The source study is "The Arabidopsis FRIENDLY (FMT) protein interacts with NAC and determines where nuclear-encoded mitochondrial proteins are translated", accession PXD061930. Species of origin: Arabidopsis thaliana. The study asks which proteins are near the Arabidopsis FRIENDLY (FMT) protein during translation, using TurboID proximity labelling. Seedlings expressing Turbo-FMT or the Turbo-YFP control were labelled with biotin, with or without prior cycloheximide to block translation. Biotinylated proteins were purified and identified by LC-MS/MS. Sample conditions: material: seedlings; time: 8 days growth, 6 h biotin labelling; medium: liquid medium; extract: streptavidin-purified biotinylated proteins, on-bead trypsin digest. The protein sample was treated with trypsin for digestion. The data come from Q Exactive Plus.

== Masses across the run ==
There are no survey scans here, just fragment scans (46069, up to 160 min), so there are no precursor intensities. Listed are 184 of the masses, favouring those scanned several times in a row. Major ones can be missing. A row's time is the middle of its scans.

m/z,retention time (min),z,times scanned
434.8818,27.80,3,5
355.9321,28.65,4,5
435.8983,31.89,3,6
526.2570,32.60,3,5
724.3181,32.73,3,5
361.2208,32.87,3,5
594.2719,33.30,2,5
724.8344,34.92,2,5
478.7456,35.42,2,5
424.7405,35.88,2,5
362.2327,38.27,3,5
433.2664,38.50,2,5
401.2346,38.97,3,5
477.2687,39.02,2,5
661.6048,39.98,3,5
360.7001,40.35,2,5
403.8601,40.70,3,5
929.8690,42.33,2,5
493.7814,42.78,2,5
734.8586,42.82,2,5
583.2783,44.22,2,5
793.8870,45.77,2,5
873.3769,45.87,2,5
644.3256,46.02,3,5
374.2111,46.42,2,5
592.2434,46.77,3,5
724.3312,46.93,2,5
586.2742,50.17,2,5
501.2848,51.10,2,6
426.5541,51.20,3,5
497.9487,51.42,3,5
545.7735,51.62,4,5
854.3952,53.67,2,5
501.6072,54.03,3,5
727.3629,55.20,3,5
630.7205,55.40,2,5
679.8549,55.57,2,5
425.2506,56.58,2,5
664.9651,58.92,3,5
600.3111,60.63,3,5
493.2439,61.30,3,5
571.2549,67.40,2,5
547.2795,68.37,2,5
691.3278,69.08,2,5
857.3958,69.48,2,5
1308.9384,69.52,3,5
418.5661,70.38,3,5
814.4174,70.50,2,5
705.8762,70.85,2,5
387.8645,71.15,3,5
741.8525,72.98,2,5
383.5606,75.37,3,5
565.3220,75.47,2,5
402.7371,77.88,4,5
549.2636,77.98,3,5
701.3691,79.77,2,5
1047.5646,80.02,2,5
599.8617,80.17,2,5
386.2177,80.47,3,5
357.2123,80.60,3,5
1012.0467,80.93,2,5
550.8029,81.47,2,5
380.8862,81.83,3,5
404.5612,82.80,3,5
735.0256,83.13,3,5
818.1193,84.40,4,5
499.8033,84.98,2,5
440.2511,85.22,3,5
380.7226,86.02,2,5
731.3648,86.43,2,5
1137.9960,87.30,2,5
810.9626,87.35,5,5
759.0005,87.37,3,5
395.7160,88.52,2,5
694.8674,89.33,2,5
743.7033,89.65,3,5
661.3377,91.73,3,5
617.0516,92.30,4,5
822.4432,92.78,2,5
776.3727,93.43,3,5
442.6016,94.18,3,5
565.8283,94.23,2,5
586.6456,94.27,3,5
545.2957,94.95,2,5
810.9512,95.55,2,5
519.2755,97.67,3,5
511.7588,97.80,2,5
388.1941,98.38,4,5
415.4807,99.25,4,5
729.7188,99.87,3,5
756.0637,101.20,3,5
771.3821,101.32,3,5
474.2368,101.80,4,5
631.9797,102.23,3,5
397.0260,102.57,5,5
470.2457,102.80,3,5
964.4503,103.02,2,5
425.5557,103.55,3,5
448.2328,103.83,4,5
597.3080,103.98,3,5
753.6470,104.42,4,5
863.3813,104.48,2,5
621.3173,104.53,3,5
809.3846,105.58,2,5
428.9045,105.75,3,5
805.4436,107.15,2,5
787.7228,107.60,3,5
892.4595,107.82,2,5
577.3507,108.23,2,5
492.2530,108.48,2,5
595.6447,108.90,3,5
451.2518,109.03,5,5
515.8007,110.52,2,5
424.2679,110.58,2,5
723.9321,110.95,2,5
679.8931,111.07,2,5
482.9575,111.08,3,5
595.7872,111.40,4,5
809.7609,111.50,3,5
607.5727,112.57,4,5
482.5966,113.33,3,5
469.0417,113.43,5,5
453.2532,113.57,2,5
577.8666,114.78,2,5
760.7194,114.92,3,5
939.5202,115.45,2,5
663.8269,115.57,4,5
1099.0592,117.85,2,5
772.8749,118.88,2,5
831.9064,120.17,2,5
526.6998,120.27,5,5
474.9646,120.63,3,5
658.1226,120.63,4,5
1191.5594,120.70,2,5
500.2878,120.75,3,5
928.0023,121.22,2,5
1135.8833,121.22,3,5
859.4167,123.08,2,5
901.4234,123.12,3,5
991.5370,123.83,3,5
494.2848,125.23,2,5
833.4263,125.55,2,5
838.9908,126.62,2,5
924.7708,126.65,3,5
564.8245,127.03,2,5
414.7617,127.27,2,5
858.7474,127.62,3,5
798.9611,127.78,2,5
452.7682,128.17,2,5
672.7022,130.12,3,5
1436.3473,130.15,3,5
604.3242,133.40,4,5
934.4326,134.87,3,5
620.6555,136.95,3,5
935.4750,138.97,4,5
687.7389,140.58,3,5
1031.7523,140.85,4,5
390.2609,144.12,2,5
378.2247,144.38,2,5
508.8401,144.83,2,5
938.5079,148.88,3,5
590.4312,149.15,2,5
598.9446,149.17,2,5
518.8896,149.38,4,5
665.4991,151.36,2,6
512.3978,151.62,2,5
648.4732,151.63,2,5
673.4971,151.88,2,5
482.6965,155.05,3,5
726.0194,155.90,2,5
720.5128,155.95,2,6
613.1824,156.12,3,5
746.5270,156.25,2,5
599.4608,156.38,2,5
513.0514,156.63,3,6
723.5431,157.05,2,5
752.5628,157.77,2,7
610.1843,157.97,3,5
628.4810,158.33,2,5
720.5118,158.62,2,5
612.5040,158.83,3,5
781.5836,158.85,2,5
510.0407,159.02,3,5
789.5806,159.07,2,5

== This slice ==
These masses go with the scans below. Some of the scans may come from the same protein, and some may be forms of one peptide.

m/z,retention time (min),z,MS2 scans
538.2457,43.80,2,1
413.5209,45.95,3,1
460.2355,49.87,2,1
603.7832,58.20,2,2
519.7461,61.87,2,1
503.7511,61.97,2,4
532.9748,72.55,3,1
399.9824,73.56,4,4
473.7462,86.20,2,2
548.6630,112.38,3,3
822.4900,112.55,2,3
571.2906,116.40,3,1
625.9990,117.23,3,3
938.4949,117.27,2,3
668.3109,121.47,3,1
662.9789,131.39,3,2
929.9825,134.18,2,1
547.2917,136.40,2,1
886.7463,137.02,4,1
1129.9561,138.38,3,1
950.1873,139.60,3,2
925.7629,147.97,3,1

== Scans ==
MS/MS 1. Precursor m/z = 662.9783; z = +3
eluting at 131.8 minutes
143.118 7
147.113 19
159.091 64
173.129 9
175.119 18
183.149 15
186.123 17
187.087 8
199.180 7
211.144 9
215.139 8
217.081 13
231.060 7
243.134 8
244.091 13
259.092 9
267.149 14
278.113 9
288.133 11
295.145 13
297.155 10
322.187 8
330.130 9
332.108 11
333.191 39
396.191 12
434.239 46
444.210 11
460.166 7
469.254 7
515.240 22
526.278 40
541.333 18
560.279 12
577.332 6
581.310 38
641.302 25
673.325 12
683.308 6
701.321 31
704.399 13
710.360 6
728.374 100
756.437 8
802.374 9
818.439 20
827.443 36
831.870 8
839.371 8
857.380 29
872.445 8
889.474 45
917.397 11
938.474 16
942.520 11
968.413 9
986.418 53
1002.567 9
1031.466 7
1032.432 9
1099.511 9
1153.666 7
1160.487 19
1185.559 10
Suggested sequence: GKEEAWTDDQVFFTWK
Estimated confidence: 99%
Protein: Acetyl-CoA carboxylase 1 (ACC1, Q38970)
Peak assignments:
* 147.113 = y1
* 159.091 = immonium W
* 186.123 = b2
* 217.081 = internal TD
* 231.060 = internal DD
* 244.091 = internal DQ
* 259.092 = internal EE
* 267.149 = internal FF-CO
* 288.133 = internal WT
* 295.145 = internal FF
* 297.155 = b3-H2O
* 330.130 = internal EEA
* 332.108 = internal TDD
* 333.191 = y2
* 396.191 = internal FFT
* 434.239 = y3
* 444.210 = b4
* 460.166 = internal TDDQ
* 469.254 = y7-H2O^2
* 515.240 = b5
* 581.310 = y4
* 673.325 = a6
* 683.308 = b6-H2O
* 701.321 = b6
* 710.360 = y5-H2O
* 728.374 = y5
* 802.374 = b7
* 827.443 = y6
* 917.397 = b8
* 938.474 = y7-NH3
* 1032.432 = b9
* 1160.487 = b10
* 1185.559 = y9

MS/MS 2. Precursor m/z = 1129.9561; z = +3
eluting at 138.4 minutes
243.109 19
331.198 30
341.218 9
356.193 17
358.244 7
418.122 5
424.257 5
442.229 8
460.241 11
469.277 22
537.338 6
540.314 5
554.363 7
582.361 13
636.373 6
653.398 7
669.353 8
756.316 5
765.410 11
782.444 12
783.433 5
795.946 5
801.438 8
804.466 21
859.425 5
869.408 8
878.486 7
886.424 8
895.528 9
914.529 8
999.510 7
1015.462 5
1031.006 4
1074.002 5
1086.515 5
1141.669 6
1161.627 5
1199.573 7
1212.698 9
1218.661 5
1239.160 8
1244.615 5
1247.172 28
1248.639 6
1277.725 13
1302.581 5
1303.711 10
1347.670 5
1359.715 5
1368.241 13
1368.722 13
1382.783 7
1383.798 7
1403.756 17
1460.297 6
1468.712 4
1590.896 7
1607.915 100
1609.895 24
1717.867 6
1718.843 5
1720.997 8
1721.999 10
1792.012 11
Suggested sequence: LLNQLAEIGNSSDLQALPQGLANLLNKVEPSK
Estimated confidence: 99%
Protein: Acetyl-CoA carboxylase 1 (ACC1, Q38970)
Peak assignments:
* 243.109 = internal NQ
* 331.198 = y3
* 341.218 = b3
* 356.193 = internal LNQ
* 442.229 = y4-H2O
* 460.241 = y4
* 469.277 = b4
* 554.363 = a5
* 582.361 = b5
* 636.373 = b6-NH3
* 653.398 = b6
* 765.410 = b7-NH3
* 782.444 = b7
* 783.433 = y7-H2O
* 795.946 = y15-NH3^2
* 801.438 = y7
* 804.466 = y15^2
* 895.528 = b8
* 914.529 = y8
* 1141.669 = y10
* 1161.627 = y22^2
* 1212.698 = y11
* 1218.661 = y23^2
* 1247.172 = y24^2
* 1303.711 = y25^2
* 1359.715 = y26-NH3^2
* 1368.241 = y26^2
* 1403.756 = y27^2
* 1460.297 = y28^2
* 1590.896 = y15-NH3
* 1607.915 = y15
* 1720.997 = y16
* 1721.999 = y16 isotope
* 1792.012 = y17

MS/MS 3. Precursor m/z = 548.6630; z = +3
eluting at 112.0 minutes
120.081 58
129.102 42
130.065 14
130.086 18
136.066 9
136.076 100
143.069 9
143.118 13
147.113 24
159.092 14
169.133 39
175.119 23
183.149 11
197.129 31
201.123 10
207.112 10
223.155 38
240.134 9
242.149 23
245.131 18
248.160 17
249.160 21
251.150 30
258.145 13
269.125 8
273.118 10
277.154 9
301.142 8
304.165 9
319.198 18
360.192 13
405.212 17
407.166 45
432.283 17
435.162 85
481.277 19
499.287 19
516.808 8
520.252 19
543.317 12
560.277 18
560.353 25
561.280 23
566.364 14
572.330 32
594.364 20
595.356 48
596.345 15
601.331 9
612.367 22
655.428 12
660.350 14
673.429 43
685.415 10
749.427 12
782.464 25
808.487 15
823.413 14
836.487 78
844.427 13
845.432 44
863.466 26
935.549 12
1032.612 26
Suggested sequence: EKQLLPVYIQIATK
Estimated confidence: 99%
Protein: Acetyl-CoA carboxylase 1 (ACC1, Q38970)
Peak assignments:
* 129.102 = y1-H2O
* 130.086 = y1-NH3
* 136.076 = immonium Y
* 147.113 = y1
* 240.134 = b2-H2O
* 248.160 = y2
* 258.145 = b2
* 319.198 = y3
* 360.192 = internal PVY
* 405.212 = internal YIQ
* 432.283 = y4
* 481.277 = b4-H2O
* 499.287 = b4
* 516.808 = y9^2
* 543.317 = y5-NH3
* 594.364 = b5-H2O
* 595.356 = b5-NH3
* 601.331 = internal PVYIQ
* 612.367 = b5
* 673.429 = y6
* 685.415 = y12-NH3^2
* 749.427 = b13^2
* 808.487 = b7
* 836.487 = y7
* 935.549 = y8
* 1032.612 = y9

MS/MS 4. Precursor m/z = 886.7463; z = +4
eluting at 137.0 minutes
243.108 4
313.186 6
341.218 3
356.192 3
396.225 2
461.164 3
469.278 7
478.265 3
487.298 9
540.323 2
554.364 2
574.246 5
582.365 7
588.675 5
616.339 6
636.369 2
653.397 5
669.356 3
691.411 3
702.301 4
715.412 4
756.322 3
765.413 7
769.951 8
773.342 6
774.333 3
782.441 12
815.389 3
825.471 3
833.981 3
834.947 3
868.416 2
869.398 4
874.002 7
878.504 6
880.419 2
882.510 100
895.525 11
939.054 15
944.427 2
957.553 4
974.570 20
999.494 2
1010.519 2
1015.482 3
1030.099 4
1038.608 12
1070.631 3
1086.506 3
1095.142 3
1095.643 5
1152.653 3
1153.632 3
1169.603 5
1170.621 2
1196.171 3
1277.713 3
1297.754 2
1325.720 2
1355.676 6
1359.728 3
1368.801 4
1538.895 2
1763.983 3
Relative to scan 2, this peptide measures about 156.11 Da heavier. Shared peaks include that scan's b3, b4, b5, b6, b7 and b8. Moved by the same mass: scan 2's y3 to 487.298 (y4 here), y4 to 616.339 (y5 here), y7 to 957.553 (y8 here), y8 to 1070.631 (y9 here), y10 to 1297.754 (y11 here).
Suggested sequence: LLNQLAEIGNSSDLQALPQGLANLLNKVEPSKR
Estimated confidence: 99%
Protein: Acetyl-CoA carboxylase 1 (ACC1, Q38970)
Peak assignments:
* 243.108 = internal NQ
* 313.186 = internal QLA
* 341.218 = b3
* 356.192 = internal LNQ
* 396.225 = internal LPQG
* 469.278 = b4
* 487.298 = y4
* 554.364 = a5
* 582.365 = b5
* 588.675 = y16^3
* 616.339 = y5
* 636.369 = b6-NH3
* 653.397 = b6
* 715.412 = y6
* 765.413 = b7-NH3
* 769.951 = y14^2
* 782.441 = b7
* 825.471 = y15-NH3^2
* 833.981 = y15^2
* 874.002 = y16-NH3^2
* 878.504 = b8-NH3
* 882.510 = y16^2
* 895.525 = b8
* 939.054 = y17^2
* 957.553 = y8
* 974.570 = y18^2
* 1030.099 = y19-NH3^2
* 1038.608 = y19^2
* 1070.631 = y9
* 1095.142 = y20^2
* 1095.643 = y20^2 isotope
* 1152.653 = y21^2
* 1153.632 = b11
* 1196.171 = y22^2
* 1297.754 = y11
* 1355.676 = b13
* 1368.801 = y12
* 1538.895 = y14

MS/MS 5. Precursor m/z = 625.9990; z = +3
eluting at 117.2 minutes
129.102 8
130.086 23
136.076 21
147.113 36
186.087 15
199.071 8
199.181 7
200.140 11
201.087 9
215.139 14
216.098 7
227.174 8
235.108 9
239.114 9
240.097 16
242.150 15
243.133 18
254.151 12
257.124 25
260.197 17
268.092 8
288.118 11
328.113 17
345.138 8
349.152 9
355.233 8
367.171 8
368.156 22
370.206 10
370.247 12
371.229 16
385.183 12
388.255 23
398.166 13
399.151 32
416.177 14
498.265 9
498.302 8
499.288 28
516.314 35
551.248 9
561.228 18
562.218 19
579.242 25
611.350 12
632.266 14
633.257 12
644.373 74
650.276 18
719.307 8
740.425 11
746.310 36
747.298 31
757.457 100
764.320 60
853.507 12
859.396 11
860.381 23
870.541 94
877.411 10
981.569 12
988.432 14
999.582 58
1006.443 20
Suggested sequence: QSEAYANIELLQQQIK
Estimated confidence: 99%
Protein: Acetyl-CoA carboxylase 1 (ACC1, Q38970)
Peak assignments:
* 129.102 = y1-H2O
* 130.086 = y1-NH3
* 136.076 = immonium Y
* 147.113 = y1
* 186.087 = internal AN
* 199.071 = b2-NH3
* 199.181 = internal LL-CO
* 201.087 = internal EA
* 215.139 = internal IE-CO
* 216.098 = b2
* 227.174 = internal LL
* 235.108 = internal AY
* 242.150 = internal LQ
* 243.133 = internal IE
* 257.124 = internal QQ
* 260.197 = y2
* 288.118 = internal SEA
* 328.113 = b3-NH3
* 345.138 = b3
* 349.152 = internal YAN
* 355.233 = internal LLQ
* 370.206 = internal LQQ
* 370.247 = y3-H2O
* 371.229 = y3-NH3
* 385.183 = internal QQQ
* 388.255 = y3
* 398.166 = b4-H2O
* 399.151 = b4-NH3
* 416.177 = b4
* 498.265 = internal LQQQ
* 498.302 = y4-H2O
* 499.288 = y4-NH3
* 516.314 = y4
* 551.248 = a5
* 561.228 = b5-H2O
* 562.218 = b5-NH3
* 579.242 = b5
* 632.266 = b6-H2O
* 633.257 = b6-NH3
* 644.373 = y5
* 650.276 = b6
* 740.425 = y6-NH3
* 746.310 = b7-H2O
* 747.298 = b7-NH3
* 757.457 = y6
* 764.320 = b7
* 853.507 = y7-NH3
* 859.396 = b8-H2O
* 860.381 = b8-NH3
* 870.541 = y7
* 877.411 = b8
* 981.569 = y8-H2O
* 988.432 = b9-H2O
* 999.582 = y8
* 1006.443 = b9

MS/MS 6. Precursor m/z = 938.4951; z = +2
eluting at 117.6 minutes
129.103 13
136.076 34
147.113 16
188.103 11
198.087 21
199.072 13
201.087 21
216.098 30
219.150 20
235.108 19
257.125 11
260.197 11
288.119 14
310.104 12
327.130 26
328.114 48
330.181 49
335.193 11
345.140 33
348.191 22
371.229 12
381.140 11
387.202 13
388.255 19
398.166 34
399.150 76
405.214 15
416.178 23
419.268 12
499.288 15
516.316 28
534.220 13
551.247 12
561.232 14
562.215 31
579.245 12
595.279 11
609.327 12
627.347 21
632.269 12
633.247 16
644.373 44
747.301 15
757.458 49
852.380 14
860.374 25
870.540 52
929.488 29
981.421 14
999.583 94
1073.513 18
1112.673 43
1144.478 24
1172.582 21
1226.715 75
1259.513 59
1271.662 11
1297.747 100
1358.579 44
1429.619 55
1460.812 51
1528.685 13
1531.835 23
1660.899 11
The same neutral mass as scan 5, in a different charge state and at about the same time. Recurring here: scan 5's y1, y2, y3, y4, y5, y6, y7 and y8.
Suggested sequence: QSEAYANIELLQQQIK
Estimated confidence: 99%
Protein: Acetyl-CoA carboxylase 1 (ACC1, Q38970)
Peak assignments:
* 129.103 = y1-H2O
* 136.076 = immonium Y
* 147.113 = y1
* 188.103 = a2
* 198.087 = b2-H2O
* 199.072 = b2-NH3
* 201.087 = internal EA
* 216.098 = b2
* 235.108 = internal AY
* 257.125 = internal QQ
* 260.197 = y2
* 288.119 = internal SEA
* 327.130 = b3-H2O
* 328.114 = b3-NH3
* 345.140 = b3
* 371.229 = y3-NH3
* 388.255 = y3
* 398.166 = b4-H2O
* 399.150 = b4-NH3
* 416.178 = b4
* 499.288 = y4-NH3
* 516.316 = y4
* 551.247 = a5
* 561.232 = b5-H2O
* 562.215 = b5-NH3
* 579.245 = b5
* 627.347 = y5-NH3
* 632.269 = b6-H2O
* 633.247 = b6-NH3
* 644.373 = y5
* 747.301 = b7-NH3
* 757.458 = y6
* 860.374 = b8-NH3
* 870.540 = y7
* 929.488 = parent-H2O^2
* 999.583 = y8
* 1112.673 = y9
* 1226.715 = y10
* 1297.747 = y11
* 1460.812 = y12
* 1531.835 = y13
* 1660.899 = y14
Looks chimeric with: LSFVAVDYEQEMETSK, 2+, precursor 938.44. Ions: y3 335.193, b3 348.191, y5 595.279, y7 852.380, y8 981.421, y9 1144.478, y10 1259.513, y11 1358.579, y12 1429.619, y13 1528.685

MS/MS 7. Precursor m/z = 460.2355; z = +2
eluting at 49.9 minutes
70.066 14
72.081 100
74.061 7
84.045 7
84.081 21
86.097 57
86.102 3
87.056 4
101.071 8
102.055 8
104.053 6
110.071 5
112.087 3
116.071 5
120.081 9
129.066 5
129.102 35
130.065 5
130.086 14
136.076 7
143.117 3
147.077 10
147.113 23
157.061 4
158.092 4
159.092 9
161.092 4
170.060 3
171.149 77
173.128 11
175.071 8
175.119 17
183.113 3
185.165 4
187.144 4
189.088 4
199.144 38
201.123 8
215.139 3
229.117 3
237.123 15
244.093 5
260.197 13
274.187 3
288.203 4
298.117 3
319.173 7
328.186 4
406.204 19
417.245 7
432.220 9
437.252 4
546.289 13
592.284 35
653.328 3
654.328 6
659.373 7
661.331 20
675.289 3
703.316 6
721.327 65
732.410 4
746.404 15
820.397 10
Suggested sequence: VVEWSGSR
Estimated confidence: 99%
Protein: Acetyl-CoA carboxylase 1 (ACC1, Q38970) (or a close relative)
Peak assignments:
* 72.081 = immonium V
* 84.045 = immonium E-H2O
* 102.055 = immonium E
* 112.087 = immonium R-NH3
* 158.092 = y1-NH3
* 159.092 = immonium W
* 171.149 = a2
* 175.119 = y1
* 199.144 = b2
* 201.123 = internal VE-CO
* 229.117 = internal VE
* 319.173 = y3
* 328.186 = b3
* 406.204 = y4
* 592.284 = y5
* 703.316 = y6-H2O
* 721.327 = y6
* 820.397 = y7

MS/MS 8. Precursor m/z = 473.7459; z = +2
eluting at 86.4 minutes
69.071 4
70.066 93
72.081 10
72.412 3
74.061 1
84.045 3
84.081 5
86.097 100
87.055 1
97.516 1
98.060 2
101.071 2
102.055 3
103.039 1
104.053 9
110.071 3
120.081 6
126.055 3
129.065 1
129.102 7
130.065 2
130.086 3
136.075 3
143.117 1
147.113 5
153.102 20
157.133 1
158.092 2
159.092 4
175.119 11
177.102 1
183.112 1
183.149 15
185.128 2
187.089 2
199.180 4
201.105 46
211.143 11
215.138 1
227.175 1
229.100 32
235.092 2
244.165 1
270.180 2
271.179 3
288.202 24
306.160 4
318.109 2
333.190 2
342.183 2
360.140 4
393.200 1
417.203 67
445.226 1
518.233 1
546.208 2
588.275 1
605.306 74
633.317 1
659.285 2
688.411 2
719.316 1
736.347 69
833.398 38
Suggested sequence: IPMMGELR
Estimated confidence: 95%
Protein: Acetyl-CoA carboxylase 1 (ACC1, Q38970) (or a close relative)
Peak assignments:
* 70.066 = immonium P
* 84.045 = immonium E-H2O
* 86.097 = immonium L/I
* 102.055 = immonium E
* 104.053 = immonium M
* 158.092 = y1-NH3
* 175.119 = y1
* 183.149 = a2
* 201.105 = internal PM-CO
* 211.143 = b2
* 229.100 = internal PM
* 271.179 = y2-NH3
* 288.202 = y2
* 318.109 = internal MGE
* 342.183 = b3
* 360.140 = internal PMM
* 417.203 = y7^2
* 588.275 = y5-NH3
* 605.306 = y5
* 659.285 = b6
* 719.316 = y6-NH3
* 736.347 = y6
* 833.398 = y7

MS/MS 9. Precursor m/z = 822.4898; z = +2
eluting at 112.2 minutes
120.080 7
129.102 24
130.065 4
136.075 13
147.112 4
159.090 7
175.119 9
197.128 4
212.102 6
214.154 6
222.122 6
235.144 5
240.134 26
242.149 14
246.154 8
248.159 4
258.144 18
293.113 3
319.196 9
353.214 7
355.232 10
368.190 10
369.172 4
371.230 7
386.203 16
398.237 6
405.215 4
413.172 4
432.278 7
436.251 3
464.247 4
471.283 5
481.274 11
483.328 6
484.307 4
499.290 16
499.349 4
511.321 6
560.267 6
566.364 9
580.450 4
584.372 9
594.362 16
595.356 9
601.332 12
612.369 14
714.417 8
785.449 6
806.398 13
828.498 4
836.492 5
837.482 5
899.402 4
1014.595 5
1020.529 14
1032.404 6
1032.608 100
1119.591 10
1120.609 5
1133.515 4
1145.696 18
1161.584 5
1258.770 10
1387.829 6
Same neutral mass as scan 3, at another charge and at about the same time. Recurring here: that scan's b4, b5, y1, y2, y3, y4, y7 and y9.
Suggested sequence: EKQLLPVYIQIATK
Estimated confidence: 99%
Protein: Acetyl-CoA carboxylase 1 (ACC1, Q38970)
Peak assignments:
* 129.102 = y1-H2O
* 136.075 = immonium Y
* 147.112 = y1
* 197.128 = internal PV
* 214.154 = internal QL-CO
* 240.134 = b2-H2O
* 242.149 = internal QL
* 248.159 = y2
* 258.144 = b2
* 319.196 = y3
* 355.232 = internal QLL
* 368.190 = b3-H2O
* 369.172 = b3-NH3
* 386.203 = b3
* 405.215 = internal YIQ
* 432.278 = y4
* 481.274 = b4-H2O
* 483.328 = internal KQLL
* 499.290 = b4
* 584.372 = a5
* 594.362 = b5-H2O
* 601.332 = internal PVYIQ
* 612.369 = b5
* 714.417 = internal PVYIQI
* 836.492 = y7
* 1014.595 = y9-H2O
* 1032.608 = y9
* 1145.696 = y10
* 1258.770 = y11

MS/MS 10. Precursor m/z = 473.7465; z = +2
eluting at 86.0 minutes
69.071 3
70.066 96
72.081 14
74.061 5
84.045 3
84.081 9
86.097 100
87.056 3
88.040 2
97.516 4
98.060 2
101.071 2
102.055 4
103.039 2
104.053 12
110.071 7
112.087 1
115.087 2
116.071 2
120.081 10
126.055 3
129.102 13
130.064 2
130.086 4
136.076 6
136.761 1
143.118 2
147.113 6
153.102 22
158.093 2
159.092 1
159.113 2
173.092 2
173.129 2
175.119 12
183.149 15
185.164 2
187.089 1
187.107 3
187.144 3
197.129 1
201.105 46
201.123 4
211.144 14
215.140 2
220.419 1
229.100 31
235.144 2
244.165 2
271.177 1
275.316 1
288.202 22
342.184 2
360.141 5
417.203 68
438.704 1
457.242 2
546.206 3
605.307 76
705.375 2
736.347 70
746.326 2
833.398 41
Same precursor as scan 8 and at about the same time. Shared peaks include that scan's b2, b3, y1, y2, y5, y6, y7 and y7^2.
Suggested sequence: IPMMGELR
Estimated confidence: 98%
Protein: Acetyl-CoA carboxylase 1 (ACC1, Q38970) (or a close relative)
Peak assignments:
* 70.066 = immonium P
* 84.045 = immonium E-H2O
* 86.097 = immonium L/I
* 102.055 = immonium E
* 104.053 = immonium M
* 112.087 = immonium R-NH3
* 158.093 = y1-NH3
* 175.119 = y1
* 183.149 = a2
* 201.105 = internal PM-CO
* 211.144 = b2
* 229.100 = internal PM
* 271.177 = y2-NH3
* 288.202 = y2
* 342.184 = b3
* 360.141 = internal PMM
* 417.203 = y7^2
* 457.242 = y4-NH3
* 546.206 = internal PMMGE
* 605.307 = y5
* 736.347 = y6
* 833.398 = y7

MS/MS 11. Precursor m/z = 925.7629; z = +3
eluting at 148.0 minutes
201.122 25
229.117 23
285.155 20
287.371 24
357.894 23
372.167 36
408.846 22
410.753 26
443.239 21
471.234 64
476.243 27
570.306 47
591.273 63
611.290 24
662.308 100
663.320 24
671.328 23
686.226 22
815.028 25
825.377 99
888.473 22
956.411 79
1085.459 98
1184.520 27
Suggested sequence: GGAWVVVDSQINSDYVEMYADETAR
Estimated confidence: 90%
Protein: Acetyl-CoA carboxylase 1 (ACC1, Q38970)
Peak assignments:
* 201.122 = internal VE-CO
* 229.117 = internal VE
* 372.167 = b4
* 443.239 = a5
* 471.234 = b5
* 476.243 = y4
* 570.306 = b6
* 591.273 = y5
* 662.308 = y6
* 825.377 = y7
* 956.411 = y8
* 1085.459 = y9
* 1184.520 = y10

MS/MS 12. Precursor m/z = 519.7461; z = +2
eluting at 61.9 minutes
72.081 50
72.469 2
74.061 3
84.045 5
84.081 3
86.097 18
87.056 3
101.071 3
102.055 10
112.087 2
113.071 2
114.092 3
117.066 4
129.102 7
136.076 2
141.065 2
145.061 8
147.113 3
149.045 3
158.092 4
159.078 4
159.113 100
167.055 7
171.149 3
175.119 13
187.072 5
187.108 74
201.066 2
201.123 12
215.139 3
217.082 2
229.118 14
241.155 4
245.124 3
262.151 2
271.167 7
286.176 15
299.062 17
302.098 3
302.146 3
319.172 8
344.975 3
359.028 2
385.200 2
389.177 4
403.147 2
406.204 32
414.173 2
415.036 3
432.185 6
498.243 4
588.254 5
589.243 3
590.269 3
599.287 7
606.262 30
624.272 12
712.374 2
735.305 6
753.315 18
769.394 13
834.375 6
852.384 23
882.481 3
Against scan 7, this peptide measures about 119.02 Da heavier. The peaks in common include that scan's y1, y3 and y4.
Suggested sequence: SVVEW[Dioxidation]SGSR
Estimated confidence: 90%
Protein: Acetyl-CoA carboxylase 1 (ACC1, Q38970) (or a close relative)
Peak assignments:
* 72.081 = immonium V
* 84.045 = immonium E-H2O
* 102.055 = immonium E
* 112.087 = immonium R-NH3
* 117.066 = internal SG-CO
* 145.061 = internal SG
* 158.092 = y1-NH3
* 159.113 = a2
* 175.119 = y1
* 187.108 = b2
* 201.123 = internal VE-CO
* 229.118 = internal VE
* 245.124 = y2-NH3
* 262.151 = y2
* 286.176 = b3
* 302.146 = y3-NH3
* 319.172 = y3
* 389.177 = y4-NH3
* 406.204 = y4
* 606.262 = y5-H2O
* 624.272 = y5
* 735.305 = y6-H2O
* 753.315 = y6
* 834.375 = y7-H2O
* 852.384 = y7

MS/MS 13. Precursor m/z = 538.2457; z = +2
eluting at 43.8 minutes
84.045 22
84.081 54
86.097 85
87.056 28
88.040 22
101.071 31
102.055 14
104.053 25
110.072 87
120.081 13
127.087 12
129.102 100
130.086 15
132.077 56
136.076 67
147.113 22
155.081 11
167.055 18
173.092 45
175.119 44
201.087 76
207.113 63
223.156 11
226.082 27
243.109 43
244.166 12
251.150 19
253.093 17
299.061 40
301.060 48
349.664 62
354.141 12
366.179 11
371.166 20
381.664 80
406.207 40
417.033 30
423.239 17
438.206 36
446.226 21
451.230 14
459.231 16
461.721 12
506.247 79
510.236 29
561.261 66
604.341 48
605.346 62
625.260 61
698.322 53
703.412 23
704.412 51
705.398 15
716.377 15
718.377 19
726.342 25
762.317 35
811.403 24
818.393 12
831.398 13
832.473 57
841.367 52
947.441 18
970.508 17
Suggested sequence: AELHDTSM[Oxidation]R
Estimated confidence: 99%
Protein: Acetyl-CoA carboxylase 1 (ACC1, Q38970) (or a close relative)
Peak assignments:
* 84.045 = immonium E-H2O
* 86.097 = immonium L/I
* 88.040 = immonium D
* 102.055 = immonium E
* 104.053 = immonium M
* 110.072 = immonium H
* 173.092 = a2
* 175.119 = y1
* 201.087 = b2
* 349.664 = y6-CH4SO^2
* 354.141 = internal HDT
* 366.179 = internal LHD
* 381.664 = y6^2
* 406.207 = y7-CH4SO^2
* 423.239 = a4
* 438.206 = y7^2
* 451.230 = b4
* 506.247 = parent-CH4SO^2
* 510.236 = y4
* 561.261 = y5-CH4SO
* 625.260 = y5
* 698.322 = y6-CH4SO
* 762.317 = y6
* 811.403 = y7-CH4SO

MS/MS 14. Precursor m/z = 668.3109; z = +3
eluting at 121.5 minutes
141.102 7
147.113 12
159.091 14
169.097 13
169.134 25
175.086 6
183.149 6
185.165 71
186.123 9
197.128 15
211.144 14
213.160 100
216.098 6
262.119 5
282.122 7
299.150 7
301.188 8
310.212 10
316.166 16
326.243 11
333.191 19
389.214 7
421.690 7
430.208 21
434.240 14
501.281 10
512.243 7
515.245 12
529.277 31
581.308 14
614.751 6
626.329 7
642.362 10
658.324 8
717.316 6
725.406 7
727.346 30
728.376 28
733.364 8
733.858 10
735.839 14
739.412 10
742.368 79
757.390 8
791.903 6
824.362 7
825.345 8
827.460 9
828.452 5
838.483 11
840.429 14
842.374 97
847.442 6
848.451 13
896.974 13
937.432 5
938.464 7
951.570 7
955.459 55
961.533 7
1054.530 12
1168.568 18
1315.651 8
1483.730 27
Compared with scan 1, this peptide measures about 16.00 Da heavier. Recurring here: scan 1's b2, b5, y1, y2, y3, y4 and y5. Shifted by that mass: that scan's b6 to 717.316.
Suggested sequence: GKEEAW[Oxidation]TDDQVFFTWK
Estimated confidence: 90%
Protein: Acetyl-CoA carboxylase 1 (ACC1, Q38970)
Peak assignments:
* 147.113 = y1
* 159.091 = immonium W
* 169.097 = b2-NH3
* 186.123 = b2
* 316.166 = y2-NH3
* 333.191 = y2
* 434.240 = y3
* 515.245 = b5
* 581.308 = y4
* 717.316 = b6
* 728.376 = y5
* 735.839 = y11-H2O^2

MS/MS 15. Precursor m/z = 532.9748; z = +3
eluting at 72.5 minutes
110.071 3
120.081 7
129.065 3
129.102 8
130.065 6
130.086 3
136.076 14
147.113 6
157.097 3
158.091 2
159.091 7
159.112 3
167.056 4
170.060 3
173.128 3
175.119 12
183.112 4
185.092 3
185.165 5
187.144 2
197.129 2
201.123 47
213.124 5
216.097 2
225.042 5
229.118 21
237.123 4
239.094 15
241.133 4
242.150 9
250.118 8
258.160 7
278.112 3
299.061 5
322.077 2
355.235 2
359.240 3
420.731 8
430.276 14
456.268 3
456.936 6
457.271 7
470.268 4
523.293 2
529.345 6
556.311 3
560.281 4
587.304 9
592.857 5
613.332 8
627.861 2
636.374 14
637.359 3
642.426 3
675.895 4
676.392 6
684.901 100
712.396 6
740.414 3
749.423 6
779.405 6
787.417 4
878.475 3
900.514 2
Suggested sequence: VEPSKREELVAAIR
Estimated confidence: 99%
Protein: Acetyl-CoA carboxylase 1 (ACC1, Q38970)
Peak assignments:
* 157.097 = internal PS-CO
* 158.091 = y1-NH3
* 175.119 = y1
* 185.092 = internal PS
* 201.123 = a2
* 229.118 = b2
* 359.240 = y3
* 430.276 = y4
* 456.936 = y12^3
* 457.271 = y12^3 isotope
* 523.293 = b5-H2O
* 529.345 = y5
* 592.857 = y10^2
* 627.861 = y11-NH3^2
* 636.374 = y11^2
* 642.426 = y6
* 675.895 = y12-H2O^2
* 676.392 = y12-NH3^2
* 684.901 = y12^2
* 740.414 = y13-H2O^2
* 749.423 = y13^2
* 900.514 = y8
Looks chimeric with: GALLVGPPGTGK, 2+, precursor 533.82. Ions: b2 129.065, y1 147.113, b3 242.150, b4 355.235, y6 556.311, y7 613.332, y8 712.396

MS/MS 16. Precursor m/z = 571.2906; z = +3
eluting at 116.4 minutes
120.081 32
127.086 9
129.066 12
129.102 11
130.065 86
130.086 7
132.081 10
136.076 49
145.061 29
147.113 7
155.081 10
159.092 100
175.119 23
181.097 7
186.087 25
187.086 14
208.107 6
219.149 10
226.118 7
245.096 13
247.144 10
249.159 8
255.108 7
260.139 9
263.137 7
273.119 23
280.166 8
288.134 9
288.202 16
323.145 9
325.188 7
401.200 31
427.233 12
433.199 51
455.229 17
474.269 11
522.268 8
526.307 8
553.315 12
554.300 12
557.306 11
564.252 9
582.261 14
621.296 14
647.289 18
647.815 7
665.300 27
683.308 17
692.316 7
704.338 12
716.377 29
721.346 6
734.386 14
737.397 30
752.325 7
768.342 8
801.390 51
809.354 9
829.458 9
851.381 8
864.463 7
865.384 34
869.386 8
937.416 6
Suggested sequence: QPVFVYIPM[Oxidation]M[Oxidation]GELR
Estimated confidence: 99%
Protein: Acetyl-CoA carboxylase 1 (ACC1, Q38970) (or a close relative)
Peak assignments:
* 120.081 = immonium F
* 136.076 = immonium Y
* 175.119 = y1
* 208.107 = b2-H2O
* 226.118 = b2
* 288.202 = y2
* 325.188 = b3
* 401.200 = y7-CH4SO^2
* 433.199 = y7^2
* 455.229 = b4-NH3
* 474.269 = y4
* 553.315 = b5-H2O
* 554.300 = b5-NH3
* 557.306 = y5-CH4SO
* 621.296 = y5
* 704.338 = y6-CH4SO
* 716.377 = b6-H2O
* 734.386 = b6
* 768.342 = y6
* 801.390 = y7-CH4SO
* 829.458 = b7-H2O
* 865.384 = y7

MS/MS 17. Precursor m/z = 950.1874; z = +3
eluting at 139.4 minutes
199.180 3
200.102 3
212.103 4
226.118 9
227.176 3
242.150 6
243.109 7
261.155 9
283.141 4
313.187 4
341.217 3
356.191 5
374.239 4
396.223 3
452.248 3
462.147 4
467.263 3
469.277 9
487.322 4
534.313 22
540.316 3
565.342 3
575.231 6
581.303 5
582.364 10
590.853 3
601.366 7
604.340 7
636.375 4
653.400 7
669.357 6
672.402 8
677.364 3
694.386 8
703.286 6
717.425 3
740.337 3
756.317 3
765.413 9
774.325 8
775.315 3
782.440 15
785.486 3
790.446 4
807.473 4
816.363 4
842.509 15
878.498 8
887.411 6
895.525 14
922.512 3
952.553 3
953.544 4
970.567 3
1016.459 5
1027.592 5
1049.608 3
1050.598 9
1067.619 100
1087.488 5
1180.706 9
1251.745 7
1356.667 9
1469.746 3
Against scan 2, the neutral mass is about 539.31 Da lighter. Recurring here: scan 2's b3, b4, b5, b6, b7 and b8.
Suggested sequence: LLNQLAEIGN[Deamidated]SSDLQALPQGLANLLNK
Estimated confidence: 90%
Protein: Acetyl-CoA carboxylase 1 (ACC1, Q38970) (or a close relative)
Peak assignments:
* 199.180 = a2
* 200.102 = internal QA
* 226.118 = internal PQ
* 227.176 = b2
* 242.150 = internal QL
* 243.109 = internal NQ
* 261.155 = y2
* 283.141 = internal PQG
* 313.187 = internal QLA
* 341.217 = b3
* 356.191 = internal LNQ
* 374.239 = y3
* 396.223 = internal LPQG
* 452.248 = b4-NH3
* 467.263 = internal PQGLA
* 469.277 = b4
* 487.322 = y4
* 534.313 = y10^2
* 581.303 = internal PQGLAN
* 582.364 = b5
* 590.853 = y11^2
* 601.366 = y5
* 636.375 = b6-NH3
* 653.400 = b6
* 672.402 = y6
* 765.413 = b7-NH3
* 782.440 = b7
* 785.486 = y7
* 842.509 = y8
* 878.498 = b8-NH3
* 895.525 = b8
* 952.553 = b9
* 953.544 = y9-NH3
* 970.567 = y9
* 1050.598 = y10-NH3
* 1067.619 = y10
* 1180.706 = y11
* 1251.745 = y12
* 1356.667 = b13
* 1469.746 = b14

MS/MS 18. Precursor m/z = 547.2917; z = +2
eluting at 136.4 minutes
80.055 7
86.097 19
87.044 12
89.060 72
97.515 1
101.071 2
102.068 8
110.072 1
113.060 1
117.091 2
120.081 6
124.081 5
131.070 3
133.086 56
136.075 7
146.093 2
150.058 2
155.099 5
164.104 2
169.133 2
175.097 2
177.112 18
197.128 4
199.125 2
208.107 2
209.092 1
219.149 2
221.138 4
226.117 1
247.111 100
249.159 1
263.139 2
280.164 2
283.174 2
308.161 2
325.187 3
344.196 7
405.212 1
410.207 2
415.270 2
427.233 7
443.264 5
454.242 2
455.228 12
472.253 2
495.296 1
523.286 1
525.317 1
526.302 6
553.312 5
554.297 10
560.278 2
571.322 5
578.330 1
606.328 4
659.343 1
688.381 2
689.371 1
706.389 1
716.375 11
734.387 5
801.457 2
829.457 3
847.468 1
Compared with scan 16, this peptide measures about 618.28 Da lighter. Shared peaks include that scan's b2, b3 and b6. Shifted by that mass: scan 16's y6 to 150.058 (y1 here), y7 to 247.111 (y2 here).
Suggested sequence: QPVFVYIPM
Estimated confidence: 99%
Protein: Acetyl-CoA carboxylase 1 (ACC1, Q38970) (or a close relative)
Peak assignments:
* 86.097 = immonium L/I
* 101.071 = a1
* 120.081 = immonium F
* 136.075 = immonium Y
* 150.058 = y1
* 169.133 = internal PV-CO
* 197.128 = internal PV
* 208.107 = b2-H2O
* 209.092 = b2-NH3
* 226.117 = b2
* 247.111 = y2
* 263.139 = internal VY
* 308.161 = b3-NH3
* 325.187 = b3
* 344.196 = internal PVF
* 410.207 = internal FVY
* 443.264 = internal PVFV
* 454.242 = b4-H2O
* 455.228 = b4-NH3
* 472.253 = b4
* 523.286 = internal FVYI
* 553.312 = b5-H2O
* 554.297 = b5-NH3
* 571.322 = b5
* 606.328 = internal PVFVY
* 706.389 = a6
* 716.375 = b6-H2O
* 734.387 = b6
* 829.457 = b7-H2O
* 847.468 = b7

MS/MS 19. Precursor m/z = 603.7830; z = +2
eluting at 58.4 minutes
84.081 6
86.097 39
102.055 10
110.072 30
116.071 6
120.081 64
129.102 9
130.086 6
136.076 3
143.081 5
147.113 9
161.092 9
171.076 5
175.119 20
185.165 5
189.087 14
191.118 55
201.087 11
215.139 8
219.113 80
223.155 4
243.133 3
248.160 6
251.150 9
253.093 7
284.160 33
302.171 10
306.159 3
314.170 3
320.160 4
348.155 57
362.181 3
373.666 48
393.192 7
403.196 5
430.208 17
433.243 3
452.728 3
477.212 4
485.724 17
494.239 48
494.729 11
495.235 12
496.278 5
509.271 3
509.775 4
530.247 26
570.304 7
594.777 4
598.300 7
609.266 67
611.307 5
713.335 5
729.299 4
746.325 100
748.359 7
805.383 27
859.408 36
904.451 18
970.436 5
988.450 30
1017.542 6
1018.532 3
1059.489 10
Suggested sequence: FAELHDTSMR
Estimated confidence: 99%
Protein: Acetyl-CoA carboxylase 1 (ACC1, Q38970) (or a close relative)
Peak assignments:
* 86.097 = immonium L/I
* 102.055 = immonium E
* 110.072 = immonium H
* 120.081 = immonium F
* 175.119 = y1
* 191.118 = a2
* 201.087 = internal AE
* 215.139 = internal EL-CO
* 219.113 = b2
* 223.155 = internal LH-CO
* 243.133 = internal EL
* 251.150 = internal LH
* 253.093 = internal HD
* 306.159 = y2
* 314.170 = internal AEL
* 320.160 = a3
* 348.155 = b3
* 373.666 = y6^2
* 393.192 = y3
* 430.208 = y7^2
* 477.212 = y4-NH3
* 485.724 = y8-H2O^2
* 494.239 = y4
* 494.729 = y8^2
* 495.235 = y8^2 isotope
* 530.247 = y9^2
* 570.304 = a5
* 594.777 = parent-H2O^2
* 598.300 = b5
* 609.266 = y5
* 729.299 = y6-NH3
* 746.325 = y6
* 859.408 = y7
* 970.436 = y8-H2O
* 988.450 = y8
* 1059.489 = y9
Looks chimeric with: STLVGHDTFTK, 2+, precursor 603.31. Ions: y1 147.113, b2 189.087, y2 248.160, b3 302.171, y4 496.278, y5 611.307, y6 748.359, y7 805.383, y8 904.451, y9 1017.542

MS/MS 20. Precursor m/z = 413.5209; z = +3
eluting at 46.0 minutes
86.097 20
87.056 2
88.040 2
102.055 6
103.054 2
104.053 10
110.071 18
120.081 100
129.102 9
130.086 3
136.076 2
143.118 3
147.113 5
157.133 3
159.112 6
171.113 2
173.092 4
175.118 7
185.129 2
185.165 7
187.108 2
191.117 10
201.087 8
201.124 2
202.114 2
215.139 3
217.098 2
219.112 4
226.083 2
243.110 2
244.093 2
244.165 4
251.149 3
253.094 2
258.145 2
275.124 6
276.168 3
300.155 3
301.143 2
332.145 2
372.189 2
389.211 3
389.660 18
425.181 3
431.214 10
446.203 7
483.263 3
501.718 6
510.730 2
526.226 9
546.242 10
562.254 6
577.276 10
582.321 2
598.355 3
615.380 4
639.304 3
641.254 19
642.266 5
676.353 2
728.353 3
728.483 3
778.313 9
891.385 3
Compared with scan 19, this peptide measures about 31.99 Da heavier. The peaks in common include scan 19's b2 and y1. Moved by the same mass, divided by the ion's charge: that scan's y3 to 425.181, y4 to 526.226, y5 to 641.254, y6 to 778.313, y6^2 to 389.660.
Suggested sequence: FAELHDTSM[Dioxidation]R
Estimated confidence: 90%
Protein: Acetyl-CoA carboxylase 1 (ACC1, Q38970) (or a close relative)
Peak assignments:
* 86.097 = immonium L/I
* 88.040 = immonium D
* 102.055 = immonium E
* 104.053 = immonium M
* 110.071 = immonium H
* 120.081 = immonium F
* 173.092 = internal AE-CO
* 175.118 = y1
* 191.117 = a2
* 201.087 = internal AE
* 219.112 = b2
* 251.149 = internal LH
* 253.094 = internal HD
* 389.660 = y6^2
* 425.181 = y3
* 446.203 = y7^2
* 501.718 = y8-H2O^2
* 526.226 = y4
* 546.242 = y9^2
* 641.254 = y5
* 778.313 = y6

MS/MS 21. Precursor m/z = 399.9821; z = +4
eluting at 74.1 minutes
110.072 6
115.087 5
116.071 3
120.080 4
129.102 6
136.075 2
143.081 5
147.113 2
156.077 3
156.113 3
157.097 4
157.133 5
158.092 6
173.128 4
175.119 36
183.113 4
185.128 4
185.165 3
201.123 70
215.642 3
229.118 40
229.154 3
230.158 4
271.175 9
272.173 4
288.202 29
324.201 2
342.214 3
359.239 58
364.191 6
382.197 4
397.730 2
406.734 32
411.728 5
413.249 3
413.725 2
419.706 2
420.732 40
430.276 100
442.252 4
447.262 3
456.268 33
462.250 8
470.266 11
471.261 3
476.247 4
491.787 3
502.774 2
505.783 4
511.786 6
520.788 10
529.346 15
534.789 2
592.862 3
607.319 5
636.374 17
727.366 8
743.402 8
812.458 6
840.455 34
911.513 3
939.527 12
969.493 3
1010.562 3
Same neutral mass as scan 15, at another charge, but 2 min later. The peaks in common include that scan's b2, y1, y3, y4, y5, y10^2 and y11^2.
Suggested sequence: VEPSKREELVAAIR
Estimated confidence: 98%
Protein: Acetyl-CoA carboxylase 1 (ACC1, Q38970)
Peak assignments:
* 115.087 = internal AA-CO
* 143.081 = internal AA
* 157.133 = internal AI-CO
* 158.092 = y1-NH3
* 175.119 = y1
* 185.128 = internal AI
* 201.123 = a2
* 215.642 = y4^2
* 229.118 = b2
* 271.175 = y2-NH3
* 288.202 = y2
* 342.214 = y3-NH3
* 359.239 = y3
* 413.249 = y4-NH3
* 413.725 = b7^2
* 430.276 = y4
* 442.252 = y8-NH3^2
* 529.346 = y5
* 534.789 = b9^2
* 592.862 = y10^2
* 636.374 = y11^2

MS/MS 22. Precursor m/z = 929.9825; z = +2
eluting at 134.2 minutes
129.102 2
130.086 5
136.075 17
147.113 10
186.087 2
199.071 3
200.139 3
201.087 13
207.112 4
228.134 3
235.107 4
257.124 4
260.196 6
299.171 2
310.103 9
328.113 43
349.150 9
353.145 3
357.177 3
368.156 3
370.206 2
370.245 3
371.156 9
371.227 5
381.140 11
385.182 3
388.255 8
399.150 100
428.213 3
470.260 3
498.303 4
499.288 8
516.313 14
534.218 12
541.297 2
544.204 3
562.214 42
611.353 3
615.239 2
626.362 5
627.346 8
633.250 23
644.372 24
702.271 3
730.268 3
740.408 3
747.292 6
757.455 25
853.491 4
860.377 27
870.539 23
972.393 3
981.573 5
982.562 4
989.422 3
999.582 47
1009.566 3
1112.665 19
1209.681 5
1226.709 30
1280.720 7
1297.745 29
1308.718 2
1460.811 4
Relative to scan 5, this peptide measures about 17.02 Da lighter. The peaks in common include that scan's y1, y2, y3, y4, y5, y6, y7 and y8. Shifted by that mass: scan 5's b2 to 199.071, b3 to 328.113, b4 to 399.150, b5 to 562.214, b6 to 633.250.
Suggested sequence: [Gln->pyro-Glu]-QSEAYANIELLQQQIK
Estimated confidence: 99%
Protein: Acetyl-CoA carboxylase 1 (ACC1, Q38970)
Peak assignments:
* 129.102 = y1-H2O
* 130.086 = y1-NH3
* 136.075 = immonium Y
* 147.113 = y1
* 186.087 = internal AN
* 199.071 = b2
* 200.139 = internal NI-CO
* 201.087 = internal EA
* 207.112 = internal AY-CO
* 228.134 = internal NI
* 235.107 = internal AY
* 257.124 = internal QQ
* 260.196 = y2
* 299.171 = internal ANI
* 310.103 = b3-H2O
* 328.113 = b3
* 349.150 = internal YAN
* 357.177 = internal NIE
* 370.206 = internal LQQ
* 370.245 = y3-H2O
* 371.156 = a4
* 371.227 = y3-NH3
* 381.140 = b4-H2O
* 385.182 = internal QQQ
* 388.255 = y3
* 399.150 = b4
* 428.213 = internal ANIE
* 470.260 = internal NIEL
* 498.303 = y4-H2O
* 499.288 = y4-NH3
* 516.313 = y4
* 534.218 = a5
* 544.204 = b5-H2O
* 562.214 = b5
* 615.239 = b6-H2O
* 627.346 = y5-NH3
* 633.250 = b6
* 644.372 = y5
* 730.268 = b7-NH3
* 747.292 = b7
* 757.455 = y6
* 860.377 = b8
* 870.539 = y7
* 972.393 = b9-NH3
* 981.573 = y8-H2O
* 982.562 = y8-NH3
* 989.422 = b9
* 999.582 = y8
* 1112.665 = y9
* 1209.681 = y10-NH3
* 1226.709 = y10
* 1280.720 = y11-NH3
* 1297.745 = y11
* 1460.811 = y12

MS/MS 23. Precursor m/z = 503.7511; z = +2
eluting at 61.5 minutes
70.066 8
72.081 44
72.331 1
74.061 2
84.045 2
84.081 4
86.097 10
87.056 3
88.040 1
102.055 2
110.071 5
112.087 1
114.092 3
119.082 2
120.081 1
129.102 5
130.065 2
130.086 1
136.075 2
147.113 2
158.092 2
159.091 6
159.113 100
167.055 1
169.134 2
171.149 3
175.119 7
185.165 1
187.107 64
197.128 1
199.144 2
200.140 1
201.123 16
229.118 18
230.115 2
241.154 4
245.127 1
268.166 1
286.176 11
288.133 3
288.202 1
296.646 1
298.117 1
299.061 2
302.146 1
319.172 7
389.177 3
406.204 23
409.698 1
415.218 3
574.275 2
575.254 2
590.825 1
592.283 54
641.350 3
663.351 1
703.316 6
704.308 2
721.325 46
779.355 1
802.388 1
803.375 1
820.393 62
Against scan 12, this peptide measures about 31.99 Da lighter. Shared peaks include scan 12's b2, b3, y1, y3 and y4. Shifted by that mass: scan 12's y5 to 592.283, y6 to 721.325, y7 to 820.393.
Suggested sequence: SVVEWSGSR
Estimated confidence: 99%
Protein: Acetyl-CoA carboxylase 1 (ACC1, Q38970) (or a close relative)
Peak assignments:
* 72.081 = immonium V
* 84.045 = immonium E-H2O
* 102.055 = immonium E
* 112.087 = immonium R-NH3
* 158.092 = y1-NH3
* 159.091 = immonium W
* 159.113 = a2
* 171.149 = internal VV-CO
* 175.119 = y1
* 187.107 = b2
* 199.144 = internal VV
* 201.123 = internal VE-CO
* 229.118 = internal VE
* 245.127 = y2-NH3
* 268.166 = b3-H2O
* 286.176 = b3
* 288.133 = y5-NH3^2
* 296.646 = y5^2
* 302.146 = y3-NH3
* 319.172 = y3
* 389.177 = y4-NH3
* 406.204 = y4
* 415.218 = b4
* 574.275 = y5-H2O
* 575.254 = y5-NH3
* 592.283 = y5
* 703.316 = y6-H2O
* 721.325 = y6
* 802.388 = y7-H2O
* 820.393 = y7

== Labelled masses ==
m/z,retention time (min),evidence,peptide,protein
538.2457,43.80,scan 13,AELHDTSM[Oxidation]R,ACC1 (or a close relative)
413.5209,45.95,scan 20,FAELHDTSM[Dioxidation]R,ACC1 (or a close relative)
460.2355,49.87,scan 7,VVEWSGSR,ACC1 (or a close relative)
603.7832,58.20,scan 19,FAELHDTSMR,ACC1 (or a close relative)
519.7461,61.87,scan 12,SVVEW[Dioxidation]SGSR,ACC1 (or a close relative)
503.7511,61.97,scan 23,SVVEWSGSR,ACC1 (or a close relative)
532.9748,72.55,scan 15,VEPSKREELVAAIR,ACC1
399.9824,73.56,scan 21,VEPSKREELVAAIR,ACC1
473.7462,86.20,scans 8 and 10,IPMMGELR,ACC1 (or a close relative)
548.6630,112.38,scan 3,EKQLLPVYIQIATK,ACC1
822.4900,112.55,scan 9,EKQLLPVYIQIATK,ACC1
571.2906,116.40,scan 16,QPVFVYIPM[Oxidation]M[Oxidation]GELR,ACC1 (or a close relative)
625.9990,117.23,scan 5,QSEAYANIELLQQQIK,ACC1
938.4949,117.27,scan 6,QSEAYANIELLQQQIK,ACC1
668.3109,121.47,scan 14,GKEEAW[Oxidation]TDDQVFFTWK,ACC1
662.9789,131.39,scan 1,GKEEAWTDDQVFFTWK,ACC1
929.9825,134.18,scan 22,[Gln->pyro-Glu]-QSEAYANIELLQQQIK,ACC1
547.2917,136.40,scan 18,QPVFVYIPM,ACC1 (or a close relative)
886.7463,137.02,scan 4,LLNQLAEIGNSSDLQALPQGLANLLNKVEPSKR,ACC1
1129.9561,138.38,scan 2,LLNQLAEIGNSSDLQALPQGLANLLNKVEPSK,ACC1
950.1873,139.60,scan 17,LLNQLAEIGN[Deamidated]SSDLQALPQGLANLLNK,ACC1 (or a close relative)
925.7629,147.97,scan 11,GGAWVVVDSQINSDYVEMYADETAR,ACC1

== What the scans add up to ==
- Scans 1, 2, 3, 4, 5, 6, 7, 8, 9, 10, 11, 12, 13, 14, 15, 16, 17, 18, 19, 20, 21, 22 and 23: 15 peptides of Acetyl-CoA carboxylase 1 (ACC1, Q38970). These scans cover residues 1990-2028, 2070-2085, 2088-2111, 2120-2128, 2177-2192 and 2210-2250 of its 2254 residues. 8 of the peptides could also come from a close relative.